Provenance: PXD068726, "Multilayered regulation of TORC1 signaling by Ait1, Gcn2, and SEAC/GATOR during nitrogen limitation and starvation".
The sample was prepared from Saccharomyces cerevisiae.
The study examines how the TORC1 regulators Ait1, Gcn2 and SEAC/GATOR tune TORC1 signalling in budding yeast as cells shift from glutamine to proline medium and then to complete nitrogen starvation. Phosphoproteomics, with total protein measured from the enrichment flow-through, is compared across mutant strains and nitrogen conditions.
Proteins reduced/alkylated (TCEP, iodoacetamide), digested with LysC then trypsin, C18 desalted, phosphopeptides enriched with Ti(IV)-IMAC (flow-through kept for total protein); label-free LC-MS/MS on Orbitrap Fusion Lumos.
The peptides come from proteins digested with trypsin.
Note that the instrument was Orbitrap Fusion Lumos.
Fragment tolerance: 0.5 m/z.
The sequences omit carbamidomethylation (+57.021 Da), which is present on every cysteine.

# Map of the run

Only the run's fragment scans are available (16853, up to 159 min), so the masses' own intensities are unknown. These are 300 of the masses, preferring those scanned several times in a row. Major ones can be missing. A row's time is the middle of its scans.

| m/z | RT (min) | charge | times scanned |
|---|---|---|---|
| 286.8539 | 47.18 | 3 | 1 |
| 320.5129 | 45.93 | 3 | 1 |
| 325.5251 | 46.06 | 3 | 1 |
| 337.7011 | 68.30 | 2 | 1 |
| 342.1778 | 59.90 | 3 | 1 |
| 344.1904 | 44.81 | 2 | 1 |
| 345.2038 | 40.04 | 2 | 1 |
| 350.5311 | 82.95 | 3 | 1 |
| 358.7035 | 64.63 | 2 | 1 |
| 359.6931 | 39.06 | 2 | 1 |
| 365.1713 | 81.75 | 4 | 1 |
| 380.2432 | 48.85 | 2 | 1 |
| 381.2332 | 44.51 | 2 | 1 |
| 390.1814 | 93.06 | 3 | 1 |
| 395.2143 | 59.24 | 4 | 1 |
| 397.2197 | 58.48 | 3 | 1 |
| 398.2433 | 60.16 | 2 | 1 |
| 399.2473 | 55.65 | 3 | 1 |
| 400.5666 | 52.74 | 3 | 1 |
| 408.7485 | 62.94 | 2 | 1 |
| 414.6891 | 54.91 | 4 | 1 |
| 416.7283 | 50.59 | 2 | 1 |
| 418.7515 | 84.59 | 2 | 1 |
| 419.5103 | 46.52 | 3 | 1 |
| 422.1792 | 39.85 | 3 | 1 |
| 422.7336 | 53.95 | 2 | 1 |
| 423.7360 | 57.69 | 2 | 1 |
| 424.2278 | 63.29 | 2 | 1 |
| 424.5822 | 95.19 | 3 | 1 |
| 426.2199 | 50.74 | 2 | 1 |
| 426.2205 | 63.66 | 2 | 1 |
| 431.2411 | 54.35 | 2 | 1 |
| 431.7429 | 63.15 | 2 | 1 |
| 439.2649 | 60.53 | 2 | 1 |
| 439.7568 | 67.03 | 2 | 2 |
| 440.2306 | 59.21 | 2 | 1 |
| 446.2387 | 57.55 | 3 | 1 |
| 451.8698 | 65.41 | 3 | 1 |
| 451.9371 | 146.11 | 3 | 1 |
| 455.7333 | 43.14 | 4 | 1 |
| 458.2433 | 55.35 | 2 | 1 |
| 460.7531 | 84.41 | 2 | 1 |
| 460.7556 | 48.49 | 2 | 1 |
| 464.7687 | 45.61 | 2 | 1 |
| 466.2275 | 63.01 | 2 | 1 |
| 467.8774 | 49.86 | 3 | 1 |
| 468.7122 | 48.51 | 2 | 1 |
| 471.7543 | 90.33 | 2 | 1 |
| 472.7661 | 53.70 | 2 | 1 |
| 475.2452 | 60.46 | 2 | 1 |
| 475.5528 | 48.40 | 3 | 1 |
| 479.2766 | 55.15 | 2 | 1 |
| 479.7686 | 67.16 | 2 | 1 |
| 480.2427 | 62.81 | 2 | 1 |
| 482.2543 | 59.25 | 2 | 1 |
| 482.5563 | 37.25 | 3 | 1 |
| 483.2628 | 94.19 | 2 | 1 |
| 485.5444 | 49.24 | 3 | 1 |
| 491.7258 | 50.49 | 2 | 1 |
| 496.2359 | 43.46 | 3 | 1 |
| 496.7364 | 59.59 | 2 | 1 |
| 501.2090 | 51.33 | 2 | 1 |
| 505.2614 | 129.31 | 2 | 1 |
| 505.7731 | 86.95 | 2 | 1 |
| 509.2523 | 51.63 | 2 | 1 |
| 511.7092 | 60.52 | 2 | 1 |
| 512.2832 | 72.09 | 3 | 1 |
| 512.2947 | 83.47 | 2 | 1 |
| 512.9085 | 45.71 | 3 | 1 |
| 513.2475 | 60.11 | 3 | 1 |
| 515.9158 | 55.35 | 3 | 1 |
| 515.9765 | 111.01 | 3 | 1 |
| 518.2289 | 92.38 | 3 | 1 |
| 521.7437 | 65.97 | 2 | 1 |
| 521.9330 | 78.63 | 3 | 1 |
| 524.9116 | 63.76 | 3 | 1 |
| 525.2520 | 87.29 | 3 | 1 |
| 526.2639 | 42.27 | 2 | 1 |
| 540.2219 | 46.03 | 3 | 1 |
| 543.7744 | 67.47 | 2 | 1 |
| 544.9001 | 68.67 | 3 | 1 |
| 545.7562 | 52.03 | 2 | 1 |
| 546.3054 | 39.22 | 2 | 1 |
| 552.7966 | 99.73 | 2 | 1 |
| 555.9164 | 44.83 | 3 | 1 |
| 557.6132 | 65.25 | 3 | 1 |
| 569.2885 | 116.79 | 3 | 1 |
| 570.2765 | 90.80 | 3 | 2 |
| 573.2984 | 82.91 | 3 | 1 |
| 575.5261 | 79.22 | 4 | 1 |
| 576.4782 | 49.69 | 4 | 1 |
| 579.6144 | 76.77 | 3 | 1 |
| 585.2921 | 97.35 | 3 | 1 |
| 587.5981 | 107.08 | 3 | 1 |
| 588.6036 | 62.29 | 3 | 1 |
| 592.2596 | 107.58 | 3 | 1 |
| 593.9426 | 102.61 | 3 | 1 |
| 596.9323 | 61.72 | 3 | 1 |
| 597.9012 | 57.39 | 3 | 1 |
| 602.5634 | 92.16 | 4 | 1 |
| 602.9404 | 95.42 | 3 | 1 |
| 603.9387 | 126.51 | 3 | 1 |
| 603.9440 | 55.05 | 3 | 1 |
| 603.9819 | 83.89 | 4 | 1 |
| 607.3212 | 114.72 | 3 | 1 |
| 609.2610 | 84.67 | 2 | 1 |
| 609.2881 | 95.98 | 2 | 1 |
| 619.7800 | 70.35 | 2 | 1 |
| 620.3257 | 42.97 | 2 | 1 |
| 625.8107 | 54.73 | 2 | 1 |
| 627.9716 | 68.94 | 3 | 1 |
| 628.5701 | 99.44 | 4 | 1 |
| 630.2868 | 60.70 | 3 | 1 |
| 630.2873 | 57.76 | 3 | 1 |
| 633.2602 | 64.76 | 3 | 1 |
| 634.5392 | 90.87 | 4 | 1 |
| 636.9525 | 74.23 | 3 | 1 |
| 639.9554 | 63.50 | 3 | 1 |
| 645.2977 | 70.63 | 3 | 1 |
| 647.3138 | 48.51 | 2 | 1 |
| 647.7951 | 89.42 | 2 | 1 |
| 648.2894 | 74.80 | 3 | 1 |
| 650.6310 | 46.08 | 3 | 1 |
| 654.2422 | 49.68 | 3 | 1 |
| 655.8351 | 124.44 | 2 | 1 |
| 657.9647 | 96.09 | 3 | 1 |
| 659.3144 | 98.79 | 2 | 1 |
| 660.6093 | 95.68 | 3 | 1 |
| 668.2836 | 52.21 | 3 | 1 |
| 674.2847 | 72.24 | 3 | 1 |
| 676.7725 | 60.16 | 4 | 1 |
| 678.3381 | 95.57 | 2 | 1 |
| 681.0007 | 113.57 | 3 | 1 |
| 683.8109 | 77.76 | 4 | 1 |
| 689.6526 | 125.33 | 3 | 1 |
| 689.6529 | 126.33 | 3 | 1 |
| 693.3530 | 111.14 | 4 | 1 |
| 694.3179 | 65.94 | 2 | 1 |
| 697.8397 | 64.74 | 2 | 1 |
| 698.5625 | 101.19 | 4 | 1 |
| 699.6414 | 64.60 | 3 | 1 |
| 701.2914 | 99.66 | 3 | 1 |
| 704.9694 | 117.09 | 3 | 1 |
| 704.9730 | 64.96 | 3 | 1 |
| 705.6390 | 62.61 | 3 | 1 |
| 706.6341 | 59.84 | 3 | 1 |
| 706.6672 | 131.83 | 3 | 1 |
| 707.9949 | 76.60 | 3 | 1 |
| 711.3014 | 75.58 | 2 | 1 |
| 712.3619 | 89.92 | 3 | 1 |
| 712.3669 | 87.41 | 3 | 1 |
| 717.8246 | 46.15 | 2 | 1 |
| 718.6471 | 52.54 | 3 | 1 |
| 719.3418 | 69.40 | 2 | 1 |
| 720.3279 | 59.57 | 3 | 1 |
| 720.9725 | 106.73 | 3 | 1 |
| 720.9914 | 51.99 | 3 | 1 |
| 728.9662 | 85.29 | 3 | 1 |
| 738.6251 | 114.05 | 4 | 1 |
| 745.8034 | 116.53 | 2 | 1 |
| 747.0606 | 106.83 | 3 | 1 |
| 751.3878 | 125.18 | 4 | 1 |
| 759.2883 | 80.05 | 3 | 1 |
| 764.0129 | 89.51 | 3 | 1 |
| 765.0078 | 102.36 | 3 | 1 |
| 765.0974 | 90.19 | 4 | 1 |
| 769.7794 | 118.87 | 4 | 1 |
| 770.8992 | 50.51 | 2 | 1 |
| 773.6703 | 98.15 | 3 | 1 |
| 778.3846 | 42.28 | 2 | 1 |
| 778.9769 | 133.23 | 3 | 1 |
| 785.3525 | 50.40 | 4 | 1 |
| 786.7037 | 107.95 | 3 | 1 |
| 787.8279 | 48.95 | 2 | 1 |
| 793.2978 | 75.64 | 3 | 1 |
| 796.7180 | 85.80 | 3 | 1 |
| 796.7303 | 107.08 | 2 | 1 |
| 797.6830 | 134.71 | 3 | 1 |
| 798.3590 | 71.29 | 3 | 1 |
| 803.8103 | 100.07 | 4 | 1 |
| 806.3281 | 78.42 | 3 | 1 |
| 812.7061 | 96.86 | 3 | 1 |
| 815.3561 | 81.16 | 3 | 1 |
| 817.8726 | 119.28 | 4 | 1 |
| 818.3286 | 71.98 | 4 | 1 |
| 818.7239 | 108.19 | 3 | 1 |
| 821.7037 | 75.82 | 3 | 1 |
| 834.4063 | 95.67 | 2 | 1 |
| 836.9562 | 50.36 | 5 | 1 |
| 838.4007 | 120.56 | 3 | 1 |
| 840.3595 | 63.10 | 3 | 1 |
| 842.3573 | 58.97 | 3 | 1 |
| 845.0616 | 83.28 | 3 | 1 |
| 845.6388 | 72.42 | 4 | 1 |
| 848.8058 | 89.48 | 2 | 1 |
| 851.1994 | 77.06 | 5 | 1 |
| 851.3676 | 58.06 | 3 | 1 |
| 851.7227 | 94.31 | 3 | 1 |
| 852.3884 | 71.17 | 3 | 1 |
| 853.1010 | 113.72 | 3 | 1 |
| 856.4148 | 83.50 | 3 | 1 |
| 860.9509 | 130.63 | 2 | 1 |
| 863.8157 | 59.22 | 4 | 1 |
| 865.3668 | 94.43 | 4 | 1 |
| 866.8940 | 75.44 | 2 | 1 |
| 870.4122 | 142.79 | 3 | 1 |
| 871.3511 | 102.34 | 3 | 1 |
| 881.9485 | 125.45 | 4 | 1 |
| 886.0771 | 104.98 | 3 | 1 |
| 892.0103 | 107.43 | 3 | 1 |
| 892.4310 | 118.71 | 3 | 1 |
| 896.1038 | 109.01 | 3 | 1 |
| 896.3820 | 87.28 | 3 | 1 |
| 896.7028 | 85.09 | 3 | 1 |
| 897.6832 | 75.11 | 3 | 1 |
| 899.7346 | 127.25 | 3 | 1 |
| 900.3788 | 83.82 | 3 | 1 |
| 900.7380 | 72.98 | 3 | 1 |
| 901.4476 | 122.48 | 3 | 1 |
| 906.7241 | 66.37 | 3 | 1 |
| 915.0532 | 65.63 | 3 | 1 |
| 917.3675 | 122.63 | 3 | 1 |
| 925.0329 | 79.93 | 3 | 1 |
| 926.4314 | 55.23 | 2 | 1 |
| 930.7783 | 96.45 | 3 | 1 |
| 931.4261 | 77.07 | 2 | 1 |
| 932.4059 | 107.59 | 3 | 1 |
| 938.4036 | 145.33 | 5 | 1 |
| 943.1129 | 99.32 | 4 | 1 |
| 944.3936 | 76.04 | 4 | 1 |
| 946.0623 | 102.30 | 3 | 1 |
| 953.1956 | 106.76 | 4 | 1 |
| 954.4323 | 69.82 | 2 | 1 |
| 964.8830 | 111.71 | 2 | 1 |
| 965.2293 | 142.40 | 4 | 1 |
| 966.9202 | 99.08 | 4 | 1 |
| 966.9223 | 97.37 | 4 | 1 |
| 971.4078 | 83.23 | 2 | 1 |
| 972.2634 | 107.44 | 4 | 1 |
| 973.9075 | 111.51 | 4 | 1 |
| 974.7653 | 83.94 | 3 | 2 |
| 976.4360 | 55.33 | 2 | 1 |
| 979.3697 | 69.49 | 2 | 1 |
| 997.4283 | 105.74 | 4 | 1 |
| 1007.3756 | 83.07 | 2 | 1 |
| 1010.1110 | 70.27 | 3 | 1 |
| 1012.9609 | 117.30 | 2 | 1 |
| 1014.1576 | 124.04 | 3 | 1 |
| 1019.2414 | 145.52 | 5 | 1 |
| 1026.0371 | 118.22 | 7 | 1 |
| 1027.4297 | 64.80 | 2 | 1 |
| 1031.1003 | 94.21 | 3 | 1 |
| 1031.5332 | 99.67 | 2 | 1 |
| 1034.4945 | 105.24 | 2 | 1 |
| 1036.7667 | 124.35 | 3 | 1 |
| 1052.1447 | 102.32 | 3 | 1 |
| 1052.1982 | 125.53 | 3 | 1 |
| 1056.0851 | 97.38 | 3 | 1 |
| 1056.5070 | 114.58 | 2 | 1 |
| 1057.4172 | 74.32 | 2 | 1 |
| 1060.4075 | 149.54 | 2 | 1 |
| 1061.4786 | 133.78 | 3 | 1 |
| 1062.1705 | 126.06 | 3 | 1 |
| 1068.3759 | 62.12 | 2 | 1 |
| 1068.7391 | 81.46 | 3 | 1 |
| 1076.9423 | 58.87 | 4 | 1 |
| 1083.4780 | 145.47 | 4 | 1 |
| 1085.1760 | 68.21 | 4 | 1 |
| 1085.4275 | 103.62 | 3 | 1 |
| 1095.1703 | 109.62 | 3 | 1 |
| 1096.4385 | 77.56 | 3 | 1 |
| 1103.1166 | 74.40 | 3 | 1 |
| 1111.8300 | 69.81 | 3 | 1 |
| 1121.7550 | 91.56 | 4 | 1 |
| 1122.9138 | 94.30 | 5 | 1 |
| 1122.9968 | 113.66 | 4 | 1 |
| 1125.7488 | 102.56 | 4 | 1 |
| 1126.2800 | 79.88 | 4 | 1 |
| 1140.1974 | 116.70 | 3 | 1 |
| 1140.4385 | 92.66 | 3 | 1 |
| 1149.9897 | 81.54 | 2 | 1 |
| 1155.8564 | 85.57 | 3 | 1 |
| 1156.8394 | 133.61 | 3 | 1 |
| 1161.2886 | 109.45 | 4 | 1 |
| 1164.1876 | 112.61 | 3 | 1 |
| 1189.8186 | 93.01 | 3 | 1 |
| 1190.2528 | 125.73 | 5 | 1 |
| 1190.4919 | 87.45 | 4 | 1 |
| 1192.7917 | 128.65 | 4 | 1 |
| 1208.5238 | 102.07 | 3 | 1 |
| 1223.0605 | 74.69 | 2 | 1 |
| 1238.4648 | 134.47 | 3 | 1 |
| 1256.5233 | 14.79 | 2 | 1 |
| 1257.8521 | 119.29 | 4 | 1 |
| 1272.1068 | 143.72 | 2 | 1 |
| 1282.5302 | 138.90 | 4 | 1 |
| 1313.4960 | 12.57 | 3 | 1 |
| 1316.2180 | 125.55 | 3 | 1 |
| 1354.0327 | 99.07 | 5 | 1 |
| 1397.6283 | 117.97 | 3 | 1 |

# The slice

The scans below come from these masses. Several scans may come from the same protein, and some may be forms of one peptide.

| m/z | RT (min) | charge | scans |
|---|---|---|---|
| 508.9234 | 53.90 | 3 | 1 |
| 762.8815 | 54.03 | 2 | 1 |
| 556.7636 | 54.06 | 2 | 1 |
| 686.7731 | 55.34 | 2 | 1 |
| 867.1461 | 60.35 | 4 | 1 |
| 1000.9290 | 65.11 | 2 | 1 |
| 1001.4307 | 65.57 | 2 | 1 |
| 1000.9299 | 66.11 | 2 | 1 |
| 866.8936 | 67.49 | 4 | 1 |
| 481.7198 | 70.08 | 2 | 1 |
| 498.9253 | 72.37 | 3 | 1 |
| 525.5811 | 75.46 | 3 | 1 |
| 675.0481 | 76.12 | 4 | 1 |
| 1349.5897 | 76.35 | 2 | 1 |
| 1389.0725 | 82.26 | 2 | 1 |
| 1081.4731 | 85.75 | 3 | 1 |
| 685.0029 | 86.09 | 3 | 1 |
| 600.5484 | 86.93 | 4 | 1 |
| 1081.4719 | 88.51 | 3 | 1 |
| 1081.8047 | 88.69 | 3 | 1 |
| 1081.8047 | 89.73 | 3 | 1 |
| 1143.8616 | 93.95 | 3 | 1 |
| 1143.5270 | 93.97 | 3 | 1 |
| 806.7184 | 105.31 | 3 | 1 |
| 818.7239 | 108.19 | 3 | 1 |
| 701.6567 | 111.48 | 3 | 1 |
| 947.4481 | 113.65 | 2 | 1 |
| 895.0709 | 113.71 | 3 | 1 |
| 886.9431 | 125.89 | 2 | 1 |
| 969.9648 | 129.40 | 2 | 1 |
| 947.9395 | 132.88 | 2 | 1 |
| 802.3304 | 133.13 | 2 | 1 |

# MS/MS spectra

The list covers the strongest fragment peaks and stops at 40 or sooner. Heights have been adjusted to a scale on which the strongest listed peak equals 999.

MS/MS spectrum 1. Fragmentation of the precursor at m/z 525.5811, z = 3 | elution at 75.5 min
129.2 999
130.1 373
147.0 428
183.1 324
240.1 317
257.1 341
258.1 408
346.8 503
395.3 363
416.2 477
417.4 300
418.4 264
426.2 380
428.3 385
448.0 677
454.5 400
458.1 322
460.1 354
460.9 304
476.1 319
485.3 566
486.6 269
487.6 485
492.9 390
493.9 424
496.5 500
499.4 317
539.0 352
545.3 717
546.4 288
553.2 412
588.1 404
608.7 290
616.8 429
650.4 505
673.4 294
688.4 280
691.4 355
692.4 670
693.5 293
Ranking: {"RT(ph)STFLHS(ph)PIQK": 0.95}
Source protein: Cell wall integrity and stress response component 4 (WSC4, P38739)
Fragment matches: 129.2 is a1 or y1-H2O; 147.0 is y1; 240.1 is b2-H3PO4; 395.3 is y6++; 428.3 is b4-H3PO4; 485.3 is y4; 492.9 is prec-H3PO4+++; 673.4 is b5; 688.4 is b6-H3PO4

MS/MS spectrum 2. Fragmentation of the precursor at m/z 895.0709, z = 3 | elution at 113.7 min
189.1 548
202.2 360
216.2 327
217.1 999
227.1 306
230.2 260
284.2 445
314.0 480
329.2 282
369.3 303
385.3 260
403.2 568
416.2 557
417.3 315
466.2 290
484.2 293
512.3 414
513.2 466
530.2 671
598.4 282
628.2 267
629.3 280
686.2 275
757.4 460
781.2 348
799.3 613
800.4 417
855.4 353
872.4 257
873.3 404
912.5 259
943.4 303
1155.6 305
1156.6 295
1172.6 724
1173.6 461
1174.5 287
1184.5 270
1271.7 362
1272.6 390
Ranking: {"SEADPEGLSNSNIVNDADNINSIS(ph)K": 0.95}
Source protein: Inositol hexakisphosphate and diphosphoinositol-pentakisphosphate kinase (VIP1, Q06685)
Fragment matches: 189.1 is a2; 216.2 is y2-H3PO4; 217.1 is b2; 314.0 is y2; 329.2 is y3-H3PO4; 385.3 is b4-H2O; 403.2 is b4; 416.2 is y4-H3PO4; 530.2 is y5-H3PO4; 628.2 is y5; 629.3 is b6; 686.2 is b7; 757.4 is y7-H3PO4; 799.3 is b8 or y14++; 855.4 is y7; 872.4 is y8-H3PO4; 943.4 is y17++ or y9-H3PO4; 1172.6 is y11-H3PO4; 1173.6 is y11-H3PO4 13C; 1184.5 is b12-NH3

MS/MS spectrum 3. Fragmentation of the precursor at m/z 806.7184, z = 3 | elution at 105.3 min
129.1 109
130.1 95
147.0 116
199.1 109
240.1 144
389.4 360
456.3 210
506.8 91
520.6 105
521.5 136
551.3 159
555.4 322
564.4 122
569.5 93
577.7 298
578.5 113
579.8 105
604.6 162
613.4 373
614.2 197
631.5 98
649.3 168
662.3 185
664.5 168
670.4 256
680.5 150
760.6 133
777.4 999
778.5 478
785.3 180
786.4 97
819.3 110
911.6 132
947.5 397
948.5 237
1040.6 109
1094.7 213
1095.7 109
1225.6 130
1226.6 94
Ranking: {"REAVVDDGS(ph)ENAFGIPEFTRK via the M+1 peak": 0.99}
Source protein: SAGA complex/transcription factor TFIID complex subunit TAF10 (TAF10, Q12030)
Fragment matches: 129.1 is a1 or y1-H2O; 147.0 is y1; 389.4 is y10+++ or y6++; 456.3 is b4; 551.3 is y4; 555.4 is b5; 613.4 is b12-H3PO4++; 631.5 is y11-H2O++; 662.3 is b12++ or y5-H2O; 670.4 is b6; 680.5 is y5; 777.4 is y6; 778.5 is y6 13C; 785.3 is b7; 786.4 is b7 13C; 947.5 is y8; 948.5 is y8 13C; 1040.6 is b10-H3PO4; 1094.7 is y9; 1095.7 is y9 13C; 1225.6 is b12-H3PO4; 1226.6 is b12-H3PO4 13C

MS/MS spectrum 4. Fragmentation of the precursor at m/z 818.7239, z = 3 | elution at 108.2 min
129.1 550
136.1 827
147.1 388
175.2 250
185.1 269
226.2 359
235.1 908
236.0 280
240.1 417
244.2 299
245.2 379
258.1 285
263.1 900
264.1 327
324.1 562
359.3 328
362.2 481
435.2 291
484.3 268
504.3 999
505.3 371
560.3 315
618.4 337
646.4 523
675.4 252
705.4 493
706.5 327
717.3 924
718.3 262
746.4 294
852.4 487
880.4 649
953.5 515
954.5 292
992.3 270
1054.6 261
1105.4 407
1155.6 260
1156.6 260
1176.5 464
Ranking: {"RS(ph)PPQAYSSSSATTTFSNPFIK": 0.99}
Source protein: Protein MLF3 (MLF3, P32047)
Fragment matches: 129.1 is a1 or y1-H2O; 136.1 is imm Y; 147.1 is y1; 226.2 is b2-H3PO4; 324.1 is b2; 359.3 is b6++; 435.2 is b8-H3PO4++; 484.3 is b8++; 504.3 is y4; 505.3 is y4 13C; 618.4 is y5; 646.4 is b5; 705.4 is y6; 717.3 is b6; 718.3 is b6 13C; 852.4 is y7; 880.4 is b7; 953.5 is y8; 954.5 is y8 13C; 1054.6 is y9; 1155.6 is y10

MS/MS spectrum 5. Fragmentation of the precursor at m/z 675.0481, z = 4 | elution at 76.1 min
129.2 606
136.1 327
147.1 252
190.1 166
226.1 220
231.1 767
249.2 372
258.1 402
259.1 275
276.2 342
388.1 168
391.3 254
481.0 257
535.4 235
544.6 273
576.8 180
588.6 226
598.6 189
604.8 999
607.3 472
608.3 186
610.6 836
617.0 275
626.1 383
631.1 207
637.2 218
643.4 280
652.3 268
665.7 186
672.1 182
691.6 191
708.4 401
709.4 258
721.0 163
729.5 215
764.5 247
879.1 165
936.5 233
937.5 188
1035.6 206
Ranking: {"EFEYKDQDQSS(ph)PKVEVTSEDEK": 0.80, "EFEYKDQDQS(ph)SPKVEVTSEDEK": 0.15}
Source protein: 3-isopropylmalate dehydratase (LEU1, P07264)
Fragment matches for the first candidate: 129.2 is y1-H2O; 136.1 is imm Y; 147.1 is y1; 249.2 is a2; 276.2 is y2; 391.3 is y3; 607.3 is y5; 608.3 is y5 13C; 631.1 is y11++ or b15+++; 708.4 is y6; 936.5 is y8; 1035.6 is y9

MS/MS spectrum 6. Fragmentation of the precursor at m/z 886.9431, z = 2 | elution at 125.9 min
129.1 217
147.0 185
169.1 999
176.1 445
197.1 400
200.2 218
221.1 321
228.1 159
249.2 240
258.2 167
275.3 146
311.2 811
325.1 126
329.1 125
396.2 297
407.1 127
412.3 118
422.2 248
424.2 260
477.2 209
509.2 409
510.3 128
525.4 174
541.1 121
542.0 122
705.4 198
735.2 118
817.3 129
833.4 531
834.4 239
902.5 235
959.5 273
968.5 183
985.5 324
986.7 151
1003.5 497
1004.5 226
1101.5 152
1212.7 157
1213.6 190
Ranking: {"FTPVNITS(ph)PNLSFQK": 0.95}
Source protein: Inositol hexakisphosphate and diphosphoinositol-pentakisphosphate kinase (VIP1, Q06685)
Fragment matches: 129.1 is y1-H2O; 147.0 is y1; 221.1 is a2; 249.2 is b2; 258.2 is y2-NH3; 275.3 is y2; 329.1 is b3-NH3; 422.2 is y3; 509.2 is y4; 510.3 is y4 13C; 705.4 is y12-H2O++; 833.4 is y7; 834.4 is y7 13C; 902.5 is y8-H3PO4; 1003.5 is y9-H3PO4; 1004.5 is y9-H3PO4 13C; 1101.5 is y9

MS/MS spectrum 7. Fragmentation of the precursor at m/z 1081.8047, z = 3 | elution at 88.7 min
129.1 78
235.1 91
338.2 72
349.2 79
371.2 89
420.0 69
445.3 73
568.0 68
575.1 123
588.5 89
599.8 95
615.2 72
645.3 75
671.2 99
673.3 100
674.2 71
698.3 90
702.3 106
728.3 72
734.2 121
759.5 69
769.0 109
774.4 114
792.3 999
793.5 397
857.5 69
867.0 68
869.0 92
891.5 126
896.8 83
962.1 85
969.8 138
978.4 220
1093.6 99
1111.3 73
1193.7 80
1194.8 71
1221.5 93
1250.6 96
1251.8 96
Ranking: {"TGS(ph)PHLPQGTMDAEQTNM(ox)GTNSVPTSSASSR via the M+1 peak": 0.65, "TGS(ph)PHLPQGTM(ox)DAEQTNMGTNSVPTSSASSR via the M+1 peak": 0.20}
Source protein: Inositol hexakisphosphate and diphosphoinositol-pentakisphosphate kinase (VIP1, Q06685)
Fragment matches for the first candidate: 349.2 is y3; 420.0 is y4; 645.3 is a6; 673.3 is b6; 774.4 is y8-H2O; 792.3 is y8; 793.5 is y8 13C; 891.5 is y9; 962.1 is y19-H2O++; 978.4 is y10; 1193.7 is y12; 1194.8 is y12 13C; 1250.6 is y13

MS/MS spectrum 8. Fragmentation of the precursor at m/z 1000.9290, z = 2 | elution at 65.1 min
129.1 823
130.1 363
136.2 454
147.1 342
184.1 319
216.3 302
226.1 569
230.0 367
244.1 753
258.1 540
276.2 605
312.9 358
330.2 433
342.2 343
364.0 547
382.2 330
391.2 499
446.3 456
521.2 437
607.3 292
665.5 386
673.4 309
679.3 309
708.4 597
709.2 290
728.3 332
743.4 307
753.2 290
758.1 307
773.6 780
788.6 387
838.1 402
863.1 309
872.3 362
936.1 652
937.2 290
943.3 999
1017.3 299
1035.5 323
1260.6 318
Ranking: {"DQDQSS(ph)PKVEVTSEDEK": 0.80, "DQDQS(ph)SPKVEVTSEDEK": 0.15}
Source protein: 3-isopropylmalate dehydratase (LEU1, P07264)
Fragment matches for the first candidate: 129.1 is y1-H2O; 147.1 is y1; 216.3 is a2; 226.1 is b2-H2O; 244.1 is b2; 276.2 is y2; 342.2 is b3-NH3; 391.2 is y3; 607.3 is y5; 665.5 is y12-H3PO4++; 708.4 is y6; 709.2 is y6 13C; 758.1 is y13++; 1035.5 is y9; 1260.6 is y11

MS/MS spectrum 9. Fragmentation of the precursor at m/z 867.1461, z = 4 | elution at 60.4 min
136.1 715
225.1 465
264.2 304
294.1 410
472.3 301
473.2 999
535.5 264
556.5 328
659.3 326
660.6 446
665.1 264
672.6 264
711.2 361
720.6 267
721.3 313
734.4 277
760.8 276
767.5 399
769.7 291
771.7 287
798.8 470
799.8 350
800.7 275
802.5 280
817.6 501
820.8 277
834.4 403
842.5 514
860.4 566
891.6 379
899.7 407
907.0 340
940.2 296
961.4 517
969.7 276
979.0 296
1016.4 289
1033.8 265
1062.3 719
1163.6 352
Ranking: {"SHS(ph)HSAATRPTLNNINNTGM(ox)TTTTSNGEPNSR via the M+1 peak": 0.55, "SHSHS(ph)AATRPTLNNINNTGM(ox)TTTTSNGEPNSR via the M+1 peak": 0.10, "S(ph)HSHSAATRPTLNNINNTGM(ox)TTTTSNGEPNSR via the M+1 peak": 0.10, "SHSHSAAT(ph)RPTLNNINNTGM(ox)TTTTSNGEPNSR via the M+1 peak": 0.05}
Source protein: Protein MLF3 (MLF3, P32047)
Fragment matches for the first candidate: 225.1 is b2; 294.1 is b3-H3PO4; 473.2 is y4; 659.3 is y6; 721.3 is b13++; 734.4 is b20+++; 834.4 is b15++; 860.4 is y8; 891.6 is b16++; 899.7 is y17++ or b17-H3PO4++; 961.4 is y9; 1062.3 is y10; 1163.6 is y11

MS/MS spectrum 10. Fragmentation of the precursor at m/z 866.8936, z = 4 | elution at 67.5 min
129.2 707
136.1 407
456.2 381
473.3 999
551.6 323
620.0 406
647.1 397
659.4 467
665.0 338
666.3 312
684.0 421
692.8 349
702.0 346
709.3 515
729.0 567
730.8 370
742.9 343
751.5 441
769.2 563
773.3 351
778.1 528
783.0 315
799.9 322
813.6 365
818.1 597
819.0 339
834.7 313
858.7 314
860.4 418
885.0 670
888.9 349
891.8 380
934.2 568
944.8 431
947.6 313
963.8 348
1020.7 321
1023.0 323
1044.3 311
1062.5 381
Ranking: {"S(ph)HSHSAATRPTLNNINNTGM(ox)TTTTSNGEPNSR": 0.45, "SHS(ph)HSAATRPTLNNINNTGM(ox)TTTTSNGEPNSR": 0.15, "SHSHS(ph)AATRPTLNNINNTGM(ox)TTTTSNGEPNSR": 0.15, "SHSHSAAT(ph)RPTLNNINNTGM(ox)TTTTSNGEPNSR": 0.05}
Source protein: Protein MLF3 (MLF3, P32047), if the peptide is right
Fragment matches for the first candidate: 473.3 is y4; 659.4 is y6; 729.0 is b14-H3PO4++; 773.3 is y7; 778.1 is b14++; 860.4 is y8; 891.8 is b16++; 1062.5 is y10

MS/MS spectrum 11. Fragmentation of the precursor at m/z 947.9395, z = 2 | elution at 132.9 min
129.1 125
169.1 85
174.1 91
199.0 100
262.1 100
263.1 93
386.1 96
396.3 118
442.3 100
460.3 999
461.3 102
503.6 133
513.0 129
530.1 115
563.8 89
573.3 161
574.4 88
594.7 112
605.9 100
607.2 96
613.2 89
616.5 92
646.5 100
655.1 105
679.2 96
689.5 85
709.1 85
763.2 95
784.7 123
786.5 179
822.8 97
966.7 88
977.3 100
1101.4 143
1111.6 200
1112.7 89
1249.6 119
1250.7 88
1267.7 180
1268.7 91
Ranking: {"N(deam)S(ph)NNVSSPLDNVIPTSR": 0.30, "NS(ph)N(deam)NVSSPLDNVIPTSR": 0.25, "NS(ph)NN(deam)VSSPLDNVIPTSR": 0.20}
Source protein: Protein MLF3 (MLF3, P32047), if the peptide is right
Fragment matches for the first candidate: 262.1 is y2; 442.3 is y4-H2O or y8-H2O++; 460.3 is y4; 461.3 is y4 13C; 573.3 is y5; 679.2 is b6-H2O; 786.5 is y7; 977.3 is b9-NH3; 1111.6 is y10; 1112.7 is y10 13C; 1267.7 is y12-H2O; 1268.7 is y12-H2O 13C

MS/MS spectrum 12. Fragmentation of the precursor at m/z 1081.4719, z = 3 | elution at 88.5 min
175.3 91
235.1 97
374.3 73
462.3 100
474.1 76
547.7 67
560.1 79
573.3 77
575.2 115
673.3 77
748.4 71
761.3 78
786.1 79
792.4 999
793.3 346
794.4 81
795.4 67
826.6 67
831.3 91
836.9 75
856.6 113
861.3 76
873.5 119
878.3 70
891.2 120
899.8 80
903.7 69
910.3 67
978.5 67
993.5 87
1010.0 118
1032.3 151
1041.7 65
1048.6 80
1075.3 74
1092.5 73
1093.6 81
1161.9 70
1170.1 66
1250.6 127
Ranking: {"TGS(ph)PHLPQGTM(ox)DAEQTNMGTNSVPTSSASSR": 0.70, "T(ph)GSPHLPQGTM(ox)DAEQTNMGTNSVPTSSASSR": 0.10, "T(ph)GSPHLPQGTMDAEQTNM(ox)GTNSVPTSSASSR": 0.10}
Source protein: Inositol hexakisphosphate and diphosphoinositol-pentakisphosphate kinase (VIP1, Q06685)
Fragment matches for the first candidate: 175.3 is y1 or y3++; 462.3 is b5-H3PO4; 560.1 is b5; 575.2 is b6-H3PO4; 673.3 is b6; 748.4 is y15++; 792.4 is y8; 793.3 is y8 13C; 873.5 is y9-H2O; 891.2 is y9; 978.5 is y10; 1092.5 is y11; 1250.6 is y13

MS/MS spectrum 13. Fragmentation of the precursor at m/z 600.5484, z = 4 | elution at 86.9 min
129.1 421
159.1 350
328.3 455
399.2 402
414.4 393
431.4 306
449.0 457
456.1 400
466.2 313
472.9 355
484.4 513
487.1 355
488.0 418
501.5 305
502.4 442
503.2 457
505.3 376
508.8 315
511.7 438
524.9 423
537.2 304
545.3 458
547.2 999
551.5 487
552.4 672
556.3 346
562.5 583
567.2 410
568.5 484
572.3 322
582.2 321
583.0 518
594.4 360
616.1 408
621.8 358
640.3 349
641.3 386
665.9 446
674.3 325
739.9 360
Ranking: {"HLVHEVTS(ph)PQAFEGLENAGRK": 0.70, "HLVHEVT(ph)SPQAFEGLENAGRK": 0.20}
Source protein: 3-isopropylmalate dehydratase (LEU1, P07264)
Fragment matches for the first candidate: 129.1 is y1-H2O; 431.4 is y4; 545.3 is y5; 640.3 is b11++; 674.3 is y6

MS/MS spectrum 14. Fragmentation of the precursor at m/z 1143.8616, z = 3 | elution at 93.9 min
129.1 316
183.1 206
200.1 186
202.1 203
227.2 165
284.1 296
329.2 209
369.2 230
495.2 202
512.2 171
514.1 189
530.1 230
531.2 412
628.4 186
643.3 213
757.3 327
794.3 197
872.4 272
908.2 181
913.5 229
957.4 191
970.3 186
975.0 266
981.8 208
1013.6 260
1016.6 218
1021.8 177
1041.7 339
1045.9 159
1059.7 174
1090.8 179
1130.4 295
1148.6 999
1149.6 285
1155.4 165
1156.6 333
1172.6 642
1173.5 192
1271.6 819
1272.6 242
Ranking: {"KADSESKSEADPEGLSNSNIVNDADNINSIS(ph)K via the M+1 peak": 0.60, "KADSESKSEADPEGLSNSNIVNDADNINS(ph)ISK via the M+1 peak": 0.25}
Source protein: Inositol hexakisphosphate and diphosphoinositol-pentakisphosphate kinase (VIP1, Q06685)
Fragment matches for the first candidate: 129.1 is y1-H2O; 183.1 is b2-NH3; 200.1 is b2; 202.1 is b4++; 329.2 is y3-H3PO4; 514.1 is y4; 530.1 is y10-H3PO4++ or y5-H3PO4; 531.2 is b5; 628.4 is y5; 757.3 is y7-H3PO4; 872.4 is y8-H3PO4; 908.2 is b18-H2O++; 970.3 is y8; 1016.6 is b10-NH3; 1021.8 is b20-H2O++; 1041.7 is y9; 1148.6 is b11; 1149.6 is b11 13C; 1156.6 is y10; 1172.6 is y11-H3PO4; 1173.5 is y11-H3PO4 13C; 1271.6 is y12-H3PO4; 1272.6 is y12-H3PO4 13C

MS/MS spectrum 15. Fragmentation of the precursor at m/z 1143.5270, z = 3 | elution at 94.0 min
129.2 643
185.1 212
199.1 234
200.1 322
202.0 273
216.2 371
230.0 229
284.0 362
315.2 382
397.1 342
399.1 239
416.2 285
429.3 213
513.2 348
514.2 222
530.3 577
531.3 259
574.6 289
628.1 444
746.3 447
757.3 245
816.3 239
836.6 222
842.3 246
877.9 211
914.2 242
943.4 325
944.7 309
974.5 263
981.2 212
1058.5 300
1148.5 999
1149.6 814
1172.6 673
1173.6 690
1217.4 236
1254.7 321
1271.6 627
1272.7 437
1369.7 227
Ranking: {"KADSESKSEADPEGLSNSNIVNDADNINSIS(ph)K": 0.90, "KADSESKSEADPEGLSNSNIVNDADNINS(ph)ISK": 0.10}
Source protein: Inositol hexakisphosphate and diphosphoinositol-pentakisphosphate kinase (VIP1, Q06685)
Fragment matches for the first candidate: 129.2 is y1-H2O; 200.1 is b2; 202.0 is b4++; 216.2 is y2-H3PO4; 315.2 is b3; 416.2 is y4-H3PO4; 513.2 is b5-H2O; 530.3 is y5-H3PO4; 574.6 is b11++; 628.1 is y5; 746.3 is b7; 816.3 is b16++ or b8-NH3; 842.3 is y15++; 1058.5 is y10-H3PO4; 1148.5 is b11; 1149.6 is b11 13C; 1172.6 is y11-H3PO4; 1271.6 is y12-H3PO4; 1272.7 is y12-H3PO4 13C; 1369.7 is y12

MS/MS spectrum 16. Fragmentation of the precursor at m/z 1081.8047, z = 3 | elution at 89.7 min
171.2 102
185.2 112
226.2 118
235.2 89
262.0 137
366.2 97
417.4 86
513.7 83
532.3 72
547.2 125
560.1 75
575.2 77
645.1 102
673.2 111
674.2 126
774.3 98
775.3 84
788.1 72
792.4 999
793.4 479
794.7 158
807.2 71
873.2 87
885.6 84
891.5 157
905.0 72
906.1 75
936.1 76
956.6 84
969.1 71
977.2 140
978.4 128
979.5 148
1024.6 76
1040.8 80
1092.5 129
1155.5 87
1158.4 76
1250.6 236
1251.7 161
Ranking: {"TGS(ph)PHLPQGTMDAEQTNM(ox)GTNSVPTSSASSR via the M+1 peak": 0.75, "T(ph)GSPHLPQGTMDAEQTNM(ox)GTNSVPTSSASSR via the M+1 peak": 0.15}
Source protein: Inositol hexakisphosphate and diphosphoinositol-pentakisphosphate kinase (VIP1, Q06685)
Fragment matches for the first candidate: 262.0 is y2; 532.3 is a5; 560.1 is b5; 575.2 is b6-H3PO4; 673.2 is b6; 774.3 is y8-H2O; 792.4 is y8; 793.4 is y8 13C; 891.5 is y9; 1092.5 is y11; 1250.6 is y13; 1251.7 is y13 13C

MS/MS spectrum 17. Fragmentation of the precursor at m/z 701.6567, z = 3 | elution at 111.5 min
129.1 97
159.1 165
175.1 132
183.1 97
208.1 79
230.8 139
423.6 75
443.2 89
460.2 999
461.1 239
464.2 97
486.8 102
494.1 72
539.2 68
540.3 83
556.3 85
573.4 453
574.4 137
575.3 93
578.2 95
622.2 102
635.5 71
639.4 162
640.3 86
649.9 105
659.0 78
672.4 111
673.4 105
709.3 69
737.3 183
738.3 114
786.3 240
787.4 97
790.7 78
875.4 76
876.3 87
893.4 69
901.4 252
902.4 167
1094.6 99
Ranking: {"KNS(ph)NNVSS(ph)PLDNVIPTSR via the M+1 peak": 0.75, "KNS(ph)NNVS(ph)SPLDNVIPTSR via the M+1 peak": 0.20}
Source protein: Protein MLF3 (MLF3, P32047)
Fragment matches for the first candidate: 175.1 is y1; 230.8 is y4++; 443.2 is y4-NH3; 460.2 is y4; 461.1 is y4 13C; 540.3 is b5-H3PO4; 556.3 is y10++ or y5-NH3; 573.4 is y5; 574.4 is y5 13C; 639.4 is b6-H3PO4; 640.3 is b6-H3PO4 13C; 649.9 is b11-H2O++; 659.0 is b11++; 672.4 is y6; 709.3 is a6; 737.3 is b6; 738.3 is b6 13C; 786.3 is y7; 787.4 is y7 13C; 893.4 is b8-H3PO4; 901.4 is y8; 902.4 is y8 13C; 1094.6 is y10-NH3

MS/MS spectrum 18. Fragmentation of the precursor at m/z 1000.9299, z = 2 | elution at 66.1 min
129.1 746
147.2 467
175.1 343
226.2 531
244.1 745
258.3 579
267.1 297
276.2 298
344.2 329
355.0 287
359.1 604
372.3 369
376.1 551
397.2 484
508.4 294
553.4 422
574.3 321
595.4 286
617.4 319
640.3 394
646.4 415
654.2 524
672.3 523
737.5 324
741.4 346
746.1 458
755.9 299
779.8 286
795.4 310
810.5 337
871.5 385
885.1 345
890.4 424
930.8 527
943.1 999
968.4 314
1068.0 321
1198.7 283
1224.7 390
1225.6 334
Ranking: {"DQDQSSPKVEVTS(ph)EDEK": 0.65, "DQDQSSPKVEVT(ph)SEDEK": 0.20, "DQDQSS(ph)PKVEVTSEDEK": 0.05}
Source protein: 3-isopropylmalate dehydratase (LEU1, P07264)
Fragment matches for the first candidate: 129.1 is y1-H2O; 147.2 is y1; 244.1 is b2; 276.2 is y2; 359.1 is b3; 574.3 is b5; 741.4 is b13++ or b7-NH3

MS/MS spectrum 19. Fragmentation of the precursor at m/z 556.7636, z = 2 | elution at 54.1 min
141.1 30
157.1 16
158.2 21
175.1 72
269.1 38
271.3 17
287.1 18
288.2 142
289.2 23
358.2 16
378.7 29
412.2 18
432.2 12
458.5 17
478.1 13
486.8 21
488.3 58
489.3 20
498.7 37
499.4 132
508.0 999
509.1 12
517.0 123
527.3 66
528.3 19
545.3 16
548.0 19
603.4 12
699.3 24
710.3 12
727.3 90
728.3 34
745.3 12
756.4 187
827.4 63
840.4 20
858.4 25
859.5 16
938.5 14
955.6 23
Ranking: {"RSVS(ph)DAELR": 0.65, "RS(ph)VSDAELR": 0.35}
Source protein: Cell division control protein 48 (CDC48, P25694)
Fragment matches for the first candidate: 158.2 is y1-NH3; 175.1 is y1; 288.2 is y2; 412.2 is b4-H3PO4; 488.3 is y4; 489.3 is y4 13C; 508.0 is prec-H3PO4++; 527.3 is b5-H3PO4; 528.3 is b5-H3PO4 13C; 727.3 is b7-H3PO4; 728.3 is b7-H3PO4 13C; 840.4 is b8-H3PO4; 858.4 is y8-H3PO4; 859.5 is y8-H3PO4 13C

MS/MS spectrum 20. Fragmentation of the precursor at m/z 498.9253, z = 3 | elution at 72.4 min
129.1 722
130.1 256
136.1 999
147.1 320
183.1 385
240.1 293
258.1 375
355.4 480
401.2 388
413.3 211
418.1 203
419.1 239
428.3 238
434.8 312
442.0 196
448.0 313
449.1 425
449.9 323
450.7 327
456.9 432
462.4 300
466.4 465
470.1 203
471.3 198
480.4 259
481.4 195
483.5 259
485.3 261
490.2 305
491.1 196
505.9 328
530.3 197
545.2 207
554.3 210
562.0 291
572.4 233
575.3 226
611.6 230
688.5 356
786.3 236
Ranking: {"RT(ph)STFLHSPIQK": 0.98}
Source protein: Cell wall integrity and stress response component 4 (WSC4, P38739)
Fragment matches: 129.1 is a1 or y1-H2O; 147.1 is y1; 240.1 is b2-H3PO4; 355.4 is y6++; 413.3 is b7-H3PO4++; 428.3 is b4-H3PO4; 456.9 is b8-H3PO4++; 462.4 is b7++; 466.4 is prec-H3PO4+++; 485.3 is y4 or y8++; 505.9 is b8++; 554.3 is b9++ or y5-H2O; 562.0 is b10-H3PO4++; 572.4 is y5; 575.3 is b5-H3PO4; 786.3 is b6

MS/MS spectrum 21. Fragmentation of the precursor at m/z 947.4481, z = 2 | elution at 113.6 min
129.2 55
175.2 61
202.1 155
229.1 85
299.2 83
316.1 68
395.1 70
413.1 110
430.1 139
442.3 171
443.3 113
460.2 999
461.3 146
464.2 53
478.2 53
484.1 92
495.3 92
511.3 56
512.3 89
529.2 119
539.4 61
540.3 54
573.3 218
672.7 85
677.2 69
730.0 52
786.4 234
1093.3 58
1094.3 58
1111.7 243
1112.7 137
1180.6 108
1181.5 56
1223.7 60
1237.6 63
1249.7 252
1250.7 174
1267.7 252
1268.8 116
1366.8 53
Ranking: {"NSNNVSS(ph)PLDNVIPTSR": 0.95}
Source protein: Protein MLF3 (MLF3, P32047)
Fragment matches: 175.2 is y1; 202.1 is b2; 299.2 is b3-NH3; 316.1 is b3; 413.1 is b4-NH3; 430.1 is b4; 442.3 is y4-H2O or y8-H2O++; 460.2 is y4; 461.3 is y4 13C; 511.3 is b5-H2O; 512.3 is b5-NH3; 529.2 is b5; 573.3 is y5; 786.4 is y7; 1111.7 is y10; 1112.7 is y10 13C; 1180.6 is y11-H3PO4; 1181.5 is y11-H3PO4 13C; 1223.7 is b12-H3PO4; 1267.7 is y12-H3PO4; 1268.8 is y12-H3PO4 13C; 1366.8 is y13-H3PO4

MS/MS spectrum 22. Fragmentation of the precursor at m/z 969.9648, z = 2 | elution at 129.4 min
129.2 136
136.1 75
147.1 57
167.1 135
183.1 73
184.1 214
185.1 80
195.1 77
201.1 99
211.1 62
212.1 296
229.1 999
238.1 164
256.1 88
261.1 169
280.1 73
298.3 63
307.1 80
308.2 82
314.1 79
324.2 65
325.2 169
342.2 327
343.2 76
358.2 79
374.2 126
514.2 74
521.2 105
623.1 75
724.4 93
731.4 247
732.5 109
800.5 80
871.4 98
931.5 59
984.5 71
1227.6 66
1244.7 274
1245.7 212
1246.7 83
Ranking: {"NNLPSAPSEMS(ph)PLFLNK": 0.95}
Source protein: Inositol hexakisphosphate and diphosphoinositol-pentakisphosphate kinase (VIP1, Q06685)
Fragment matches: 129.2 is y1-H2O; 147.1 is y1; 201.1 is a2; 211.1 is b2-H2O; 212.1 is b2-NH3; 229.1 is b2; 261.1 is y2; 314.1 is a3; 324.2 is b3-H2O; 325.2 is b3-NH3; 342.2 is b3; 374.2 is y3; 521.2 is y4; 731.4 is y6; 732.5 is y6 13C; 800.5 is y7-H3PO4; 931.5 is y8-H3PO4; 1227.6 is y10-H2O; 1244.7 is y11-H3PO4; 1245.7 is y11-H3PO4 13C

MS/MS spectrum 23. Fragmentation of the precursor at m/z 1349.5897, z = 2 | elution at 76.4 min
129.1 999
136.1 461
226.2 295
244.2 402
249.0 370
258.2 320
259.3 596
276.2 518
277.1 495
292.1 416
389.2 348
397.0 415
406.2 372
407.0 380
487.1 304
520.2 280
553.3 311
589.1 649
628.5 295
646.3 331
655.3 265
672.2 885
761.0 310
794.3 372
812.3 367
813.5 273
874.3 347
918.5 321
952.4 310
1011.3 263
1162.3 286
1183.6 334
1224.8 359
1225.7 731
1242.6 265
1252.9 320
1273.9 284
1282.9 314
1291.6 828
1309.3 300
Ranking: {"EFEYKDQDQSSPKVEVTS(ph)EDEK via the M+1 peak": 0.65, "EFEYKDQDQSSPKVEVT(ph)SEDEK via the M+1 peak": 0.20}
Source protein: 3-isopropylmalate dehydratase (LEU1, P07264)
Fragment matches for the first candidate: 129.1 is y1-H2O; 136.1 is imm Y; 249.0 is a2; 276.2 is y2; 406.2 is b3; 520.2 is y4; 794.3 is b6-H2O; 812.3 is b6; 918.5 is y8-H3PO4; 1162.3 is y20-H3PO4++ or b20-H3PO4++; 1183.6 is b9; 1242.6 is y11-H3PO4 or a10

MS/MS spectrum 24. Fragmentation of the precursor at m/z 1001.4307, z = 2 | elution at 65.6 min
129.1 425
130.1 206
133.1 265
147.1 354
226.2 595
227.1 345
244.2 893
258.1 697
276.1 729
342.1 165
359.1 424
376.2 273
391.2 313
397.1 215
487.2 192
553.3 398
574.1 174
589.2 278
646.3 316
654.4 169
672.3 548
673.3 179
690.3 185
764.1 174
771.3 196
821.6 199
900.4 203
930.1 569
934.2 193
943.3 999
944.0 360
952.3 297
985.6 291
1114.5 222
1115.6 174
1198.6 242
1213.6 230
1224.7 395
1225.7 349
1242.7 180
Ranking: {"DQDQSSPKVEVTS(ph)EDEK via the M+1 peak": 0.75, "DQDQSSPKVEVT(ph)SEDEK via the M+1 peak": 0.25}
Source protein: 3-isopropylmalate dehydratase (LEU1, P07264)
Fragment matches for the first candidate: 129.1 is y1-H2O; 147.1 is y1; 226.2 is b2-H2O; 244.2 is b2; 258.1 is y2-H2O; 276.1 is y2; 342.1 is b3-NH3; 359.1 is b3; 391.2 is y3; 487.2 is b4; 574.1 is b5; 589.2 is y5-H3PO4; 690.3 is y6-H3PO4; 771.3 is y6-NH3; 943.3 is y16++; 952.3 is prec-H3PO4++; 985.6 is b9; 1114.5 is b10; 1213.6 is b11; 1242.7 is y11-H3PO4

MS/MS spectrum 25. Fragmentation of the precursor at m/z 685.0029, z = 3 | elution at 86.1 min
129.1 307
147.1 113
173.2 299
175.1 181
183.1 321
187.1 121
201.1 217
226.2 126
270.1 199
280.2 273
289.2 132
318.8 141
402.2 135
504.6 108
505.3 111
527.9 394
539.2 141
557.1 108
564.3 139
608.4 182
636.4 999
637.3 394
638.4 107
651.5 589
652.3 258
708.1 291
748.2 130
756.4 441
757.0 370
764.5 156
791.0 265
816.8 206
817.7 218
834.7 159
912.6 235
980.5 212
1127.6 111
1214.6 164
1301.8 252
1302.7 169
Ranking: {"LSSSS(ph)PLSSFSEKPHLNR": 0.90}
Source protein: Tyrosine-protein phosphatase MSG5 (MSG5, P38590)
Fragment matches: 173.2 is a2; 175.1 is y1; 183.1 is b2-H2O; 201.1 is b2; 270.1 is b3-H2O or y4++; 289.2 is y2; 318.8 is y5++; 402.2 is y3; 504.6 is y13+++; 527.9 is y14-H3PO4+++ or b10-H2O++; 539.2 is y4; 564.3 is y9++; 636.4 is y5; 637.3 is y5 13C; 651.5 is y11++; 708.1 is y12++; 756.4 is y13++; 764.5 is y6; 791.0 is y14-H3PO4++; 980.5 is y8; 1127.6 is y9; 1214.6 is y10; 1301.8 is y11; 1302.7 is y11 13C

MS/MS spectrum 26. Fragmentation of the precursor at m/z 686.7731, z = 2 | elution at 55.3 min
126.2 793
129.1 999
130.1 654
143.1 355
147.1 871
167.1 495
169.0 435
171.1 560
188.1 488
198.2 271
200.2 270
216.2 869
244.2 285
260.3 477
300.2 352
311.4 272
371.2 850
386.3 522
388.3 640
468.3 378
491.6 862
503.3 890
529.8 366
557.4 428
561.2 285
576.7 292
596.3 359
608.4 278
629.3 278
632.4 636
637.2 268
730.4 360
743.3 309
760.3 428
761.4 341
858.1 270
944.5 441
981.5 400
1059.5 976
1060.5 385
Ranking: {"NTDS(ph)DQEDQIK": 0.95}
Source protein: Probable serine/threonine-protein kinase RTK1 (RTK1, Q12100)
Fragment matches: 129.1 is y1-H2O; 147.1 is y1; 188.1 is a2; 198.2 is b2-H2O; 216.2 is b2; 260.3 is y2; 388.3 is y3; 503.3 is y4; 632.4 is y5; 760.3 is y6; 944.5 is y8-H3PO4; 1059.5 is y9-H3PO4; 1060.5 is y9-H3PO4 13C

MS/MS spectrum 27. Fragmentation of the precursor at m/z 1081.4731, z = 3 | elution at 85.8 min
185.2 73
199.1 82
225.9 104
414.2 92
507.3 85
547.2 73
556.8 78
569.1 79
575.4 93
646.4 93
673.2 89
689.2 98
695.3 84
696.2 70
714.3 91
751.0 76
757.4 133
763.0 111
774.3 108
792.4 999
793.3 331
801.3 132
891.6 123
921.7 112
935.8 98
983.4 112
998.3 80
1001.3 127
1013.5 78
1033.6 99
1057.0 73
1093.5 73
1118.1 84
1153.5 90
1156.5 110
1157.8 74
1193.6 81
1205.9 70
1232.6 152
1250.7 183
Ranking: {"TGS(ph)PHLPQGTM(ox)DAEQTNMGTNSVPTSSASSR": 0.65, "T(ph)GSPHLPQGTM(ox)DAEQTNMGTNSVPTSSASSR": 0.15}
Source protein: Inositol hexakisphosphate and diphosphoinositol-pentakisphosphate kinase (VIP1, Q06685)
Fragment matches for the first candidate: 507.3 is y5; 547.2 is y11++; 575.4 is b6-H3PO4; 646.4 is b13-H3PO4++; 673.2 is b6; 695.3 is y7; 774.3 is y8-H2O; 792.4 is y8; 793.3 is y8 13C; 891.6 is y9; 1193.6 is y12; 1232.6 is y13-H2O; 1250.7 is y13

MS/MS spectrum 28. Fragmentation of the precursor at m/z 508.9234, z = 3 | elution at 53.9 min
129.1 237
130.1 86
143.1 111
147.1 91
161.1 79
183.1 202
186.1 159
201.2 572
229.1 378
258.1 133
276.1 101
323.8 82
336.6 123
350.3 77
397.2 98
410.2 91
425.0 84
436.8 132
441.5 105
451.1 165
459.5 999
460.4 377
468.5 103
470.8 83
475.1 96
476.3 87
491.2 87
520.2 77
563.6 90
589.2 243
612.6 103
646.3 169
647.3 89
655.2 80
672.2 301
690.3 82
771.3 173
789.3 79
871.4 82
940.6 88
Ranking: {"STIGKS(ph)PQGNGALSK": 0.90}
Source protein: Probable serine/threonine-protein kinase RTK1 (RTK1, Q12100)
Fragment matches: 147.1 is y1; 161.1 is a2; 323.8 is y7++; 459.5 is b9-H2O++; 470.8 is y10-H3PO4++; 475.1 is y5; 520.2 is y10++; 589.2 is y6; 612.6 is y12++; 646.3 is y7 or b13++; 690.3 is b14++; 871.4 is y9

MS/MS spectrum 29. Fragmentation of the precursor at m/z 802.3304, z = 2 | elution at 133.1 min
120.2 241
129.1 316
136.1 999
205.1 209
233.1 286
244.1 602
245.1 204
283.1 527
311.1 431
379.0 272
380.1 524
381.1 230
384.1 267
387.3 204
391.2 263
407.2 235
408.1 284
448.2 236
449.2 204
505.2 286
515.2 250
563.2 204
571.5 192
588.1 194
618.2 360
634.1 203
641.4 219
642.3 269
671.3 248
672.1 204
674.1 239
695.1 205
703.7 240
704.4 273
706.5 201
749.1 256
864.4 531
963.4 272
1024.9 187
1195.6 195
Ranking: {"FYS(ph)YVDMLNDEK": 0.98}
Source protein: Protein MLF3 (MLF3, P32047)
Fragment matches: 129.1 is y1-H2O; 136.1 is imm Y; 283.1 is a2; 311.1 is b2; 380.1 is b3-H3PO4; 391.2 is y3; 505.2 is y4; 618.2 is y5; 642.3 is b5-H3PO4; 864.4 is y7; 963.4 is y8; 1195.6 is y10-H3PO4

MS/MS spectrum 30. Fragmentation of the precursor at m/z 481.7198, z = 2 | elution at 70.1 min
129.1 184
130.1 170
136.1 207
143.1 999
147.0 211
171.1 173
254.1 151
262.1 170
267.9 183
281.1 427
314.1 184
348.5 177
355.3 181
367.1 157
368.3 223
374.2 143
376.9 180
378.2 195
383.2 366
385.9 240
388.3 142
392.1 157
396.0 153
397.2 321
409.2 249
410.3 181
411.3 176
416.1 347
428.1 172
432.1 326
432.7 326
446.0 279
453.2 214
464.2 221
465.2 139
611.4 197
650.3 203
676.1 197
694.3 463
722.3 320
Ranking: {"AVT(ph)TTFDK": 0.90, "AVTT(ph)TFDK": 0.05}
Source protein: 3-isopropylmalate dehydratase (LEU1, P07264)
Fragment matches for the first candidate: 129.1 is y1-H2O; 143.1 is a2; 147.0 is y1; 171.1 is b2; 254.1 is b3-H3PO4; 262.1 is y2; 392.1 is y3-NH3; 409.2 is y3; 432.7 is prec-H3PO4++; 453.2 is b4; 611.4 is y5; 694.3 is y6-H3PO4

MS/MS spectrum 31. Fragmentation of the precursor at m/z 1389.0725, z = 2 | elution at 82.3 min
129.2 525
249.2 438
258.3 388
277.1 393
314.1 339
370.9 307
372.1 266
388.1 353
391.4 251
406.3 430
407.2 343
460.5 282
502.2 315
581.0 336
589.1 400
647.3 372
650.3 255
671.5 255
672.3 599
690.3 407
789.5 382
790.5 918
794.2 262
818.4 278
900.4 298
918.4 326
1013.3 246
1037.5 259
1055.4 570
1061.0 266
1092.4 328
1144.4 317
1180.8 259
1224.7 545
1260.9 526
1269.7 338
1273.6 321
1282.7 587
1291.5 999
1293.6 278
Ranking: {"EFEYKDQDQSS(ph)PKVEVTS(ph)EDEK": 0.50, "EFEYKDQDQS(ph)SPKVEVTS(ph)EDEK": 0.15, "EFEYKDQDQSS(ph)PKVEVT(ph)SEDEK": 0.15, "EFEYKDQDQS(ph)SPKVEVT(ph)SEDEK": 0.05}
Source protein: 3-isopropylmalate dehydratase (LEU1, P07264)
Fragment matches for the first candidate: 129.2 is y1-H2O; 249.2 is a2; 277.1 is b2; 388.1 is b3-H2O; 391.4 is y3; 406.3 is b3; 589.1 is y5-H3PO4; 690.3 is y6-H3PO4; 789.5 is y7-H3PO4; 794.2 is b6-H2O; 918.4 is y8-H3PO4; 1037.5 is b8-H2O; 1055.4 is b8

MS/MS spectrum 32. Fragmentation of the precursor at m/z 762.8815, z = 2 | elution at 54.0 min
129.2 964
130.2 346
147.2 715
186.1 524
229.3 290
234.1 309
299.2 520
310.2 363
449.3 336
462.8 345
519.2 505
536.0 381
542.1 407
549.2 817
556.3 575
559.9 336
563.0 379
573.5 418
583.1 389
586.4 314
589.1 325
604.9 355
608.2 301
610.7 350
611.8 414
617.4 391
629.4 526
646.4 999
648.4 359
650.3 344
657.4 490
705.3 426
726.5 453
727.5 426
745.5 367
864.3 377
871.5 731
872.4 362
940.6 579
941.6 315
Ranking: {"STIGKS(ph)PQGNGALSK": 0.90}
Source protein: Probable serine/threonine-protein kinase RTK1 (RTK1, Q12100)
Fragment matches: 129.2 is y1-H2O; 147.2 is y1; 234.1 is y2; 556.3 is b6-H3PO4; 646.4 is y7; 871.5 is y9; 872.4 is y9 13C; 940.6 is y10-H3PO4; 941.6 is y10-H3PO4 13C

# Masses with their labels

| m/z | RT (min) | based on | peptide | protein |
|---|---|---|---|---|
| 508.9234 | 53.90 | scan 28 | STIGKS(ph)PQGNGALSK | RTK1 |
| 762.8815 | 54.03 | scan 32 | STIGKS(ph)PQGNGALSK | RTK1 |
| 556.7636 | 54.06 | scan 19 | RSVS(ph)DAELR (site uncertain) | CDC48 |
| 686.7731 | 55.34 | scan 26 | NTDS(ph)DQEDQIK | RTK1 |
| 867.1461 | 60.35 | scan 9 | SHS(ph)HSAATRPTLNNINNTGM(ox)TTTTSNGEPNSR via the M+1 peak (site uncertain) | MLF3 |
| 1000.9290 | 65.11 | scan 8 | DQDQSS(ph)PKVEVTSEDEK (site uncertain) | LEU1 |
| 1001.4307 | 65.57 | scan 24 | DQDQSSPKVEVTS(ph)EDEK via the M+1 peak (site uncertain) | LEU1 |
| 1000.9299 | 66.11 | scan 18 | DQDQSSPKVEVTS(ph)EDEK (site uncertain) | LEU1 |
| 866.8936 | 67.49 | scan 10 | S(ph)HSHSAATRPTLNNINNTGM(ox)TTTTSNGEPNSR (only a guess) | MLF3, if the peptide is right |
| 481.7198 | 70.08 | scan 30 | AVT(ph)TTFDK (site uncertain) | LEU1 |
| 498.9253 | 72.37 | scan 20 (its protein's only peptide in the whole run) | RT(ph)STFLHSPIQK | WSC4 (rests on one peptide) |
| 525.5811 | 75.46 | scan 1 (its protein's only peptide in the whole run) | RT(ph)STFLHS(ph)PIQK | WSC4 (rests on one peptide) |
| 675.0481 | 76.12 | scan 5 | EFEYKDQDQSS(ph)PKVEVTSEDEK (site uncertain) | LEU1 |
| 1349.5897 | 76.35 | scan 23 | EFEYKDQDQSSPKVEVTS(ph)EDEK via the M+1 peak (site uncertain) | LEU1 |
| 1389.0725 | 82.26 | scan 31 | EFEYKDQDQSS(ph)PKVEVTS(ph)EDEK (site uncertain) | LEU1 |
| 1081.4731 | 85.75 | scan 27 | TGS(ph)PHLPQGTM(ox)DAEQTNMGTNSVPTSSASSR (site uncertain) | VIP1 |
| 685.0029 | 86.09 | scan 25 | LSSSS(ph)PLSSFSEKPHLNR | MSG5 |
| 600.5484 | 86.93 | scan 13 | HLVHEVTS(ph)PQAFEGLENAGRK (site uncertain) | LEU1 |
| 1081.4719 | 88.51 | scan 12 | TGS(ph)PHLPQGTM(ox)DAEQTNMGTNSVPTSSASSR (site uncertain) | VIP1 |
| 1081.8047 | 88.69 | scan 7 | TGS(ph)PHLPQGTMDAEQTNM(ox)GTNSVPTSSASSR via the M+1 peak (site uncertain) | VIP1 |
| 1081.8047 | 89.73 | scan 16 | TGS(ph)PHLPQGTMDAEQTNM(ox)GTNSVPTSSASSR via the M+1 peak (site uncertain) | VIP1 |
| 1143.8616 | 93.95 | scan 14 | KADSESKSEADPEGLSNSNIVNDADNINSIS(ph)K via the M+1 peak (site uncertain) | VIP1 |
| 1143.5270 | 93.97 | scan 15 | KADSESKSEADPEGLSNSNIVNDADNINSIS(ph)K (site uncertain) | VIP1 |
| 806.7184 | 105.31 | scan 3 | REAVVDDGS(ph)ENAFGIPEFTRK via the M+1 peak | TAF10 |
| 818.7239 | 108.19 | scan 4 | RS(ph)PPQAYSSSSATTTFSNPFIK | MLF3 |
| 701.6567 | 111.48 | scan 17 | KNS(ph)NNVSS(ph)PLDNVIPTSR via the M+1 peak (site uncertain) | MLF3 |
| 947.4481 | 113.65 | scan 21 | NSNNVSS(ph)PLDNVIPTSR | MLF3 |
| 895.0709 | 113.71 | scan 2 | SEADPEGLSNSNIVNDADNINSIS(ph)K | VIP1 |
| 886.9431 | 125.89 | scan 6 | FTPVNITS(ph)PNLSFQK | VIP1 |
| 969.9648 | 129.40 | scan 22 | NNLPSAPSEMS(ph)PLFLNK | VIP1 |
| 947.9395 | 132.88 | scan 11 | N(deam)S(ph)NNVSSPLDNVIPTSR (only a guess) | MLF3, if the peptide is right |
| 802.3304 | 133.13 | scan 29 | FYS(ph)YVDMLNDEK | MLF3 |

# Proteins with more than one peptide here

- Scans 2, 6, 7, 12, 14, 15, 16, 22 and 27: 5 peptides of Inositol hexakisphosphate and diphosphoinositol-pentakisphosphate kinase (VIP1, Q06685). These scans cover residues 21-37, 111-173 and 1100-1114 of its 1146 residues.
- Scans 4, 9, 17, 21 and 29: 5 peptides of Protein MLF3 (MLF3, P32047). These scans cover residues 72-89, 191-222, 226-237 and 264-285 of its 452 residues. Scans 10 and 11 may belong here too.
- Scans 5, 8, 13, 18, 23, 24, 30 and 31: 4 peptides of 3-isopropylmalate dehydratase (LEU1, P07264). These scans cover residues 37-57, 478-499 and 767-774 of its 779 residues.
- Scans 26, 28 and 32: 2 peptides of Probable serine/threonine-protein kinase RTK1 (RTK1, Q12100). These scans cover residues 57-67 and 76-90 of its 620 residues.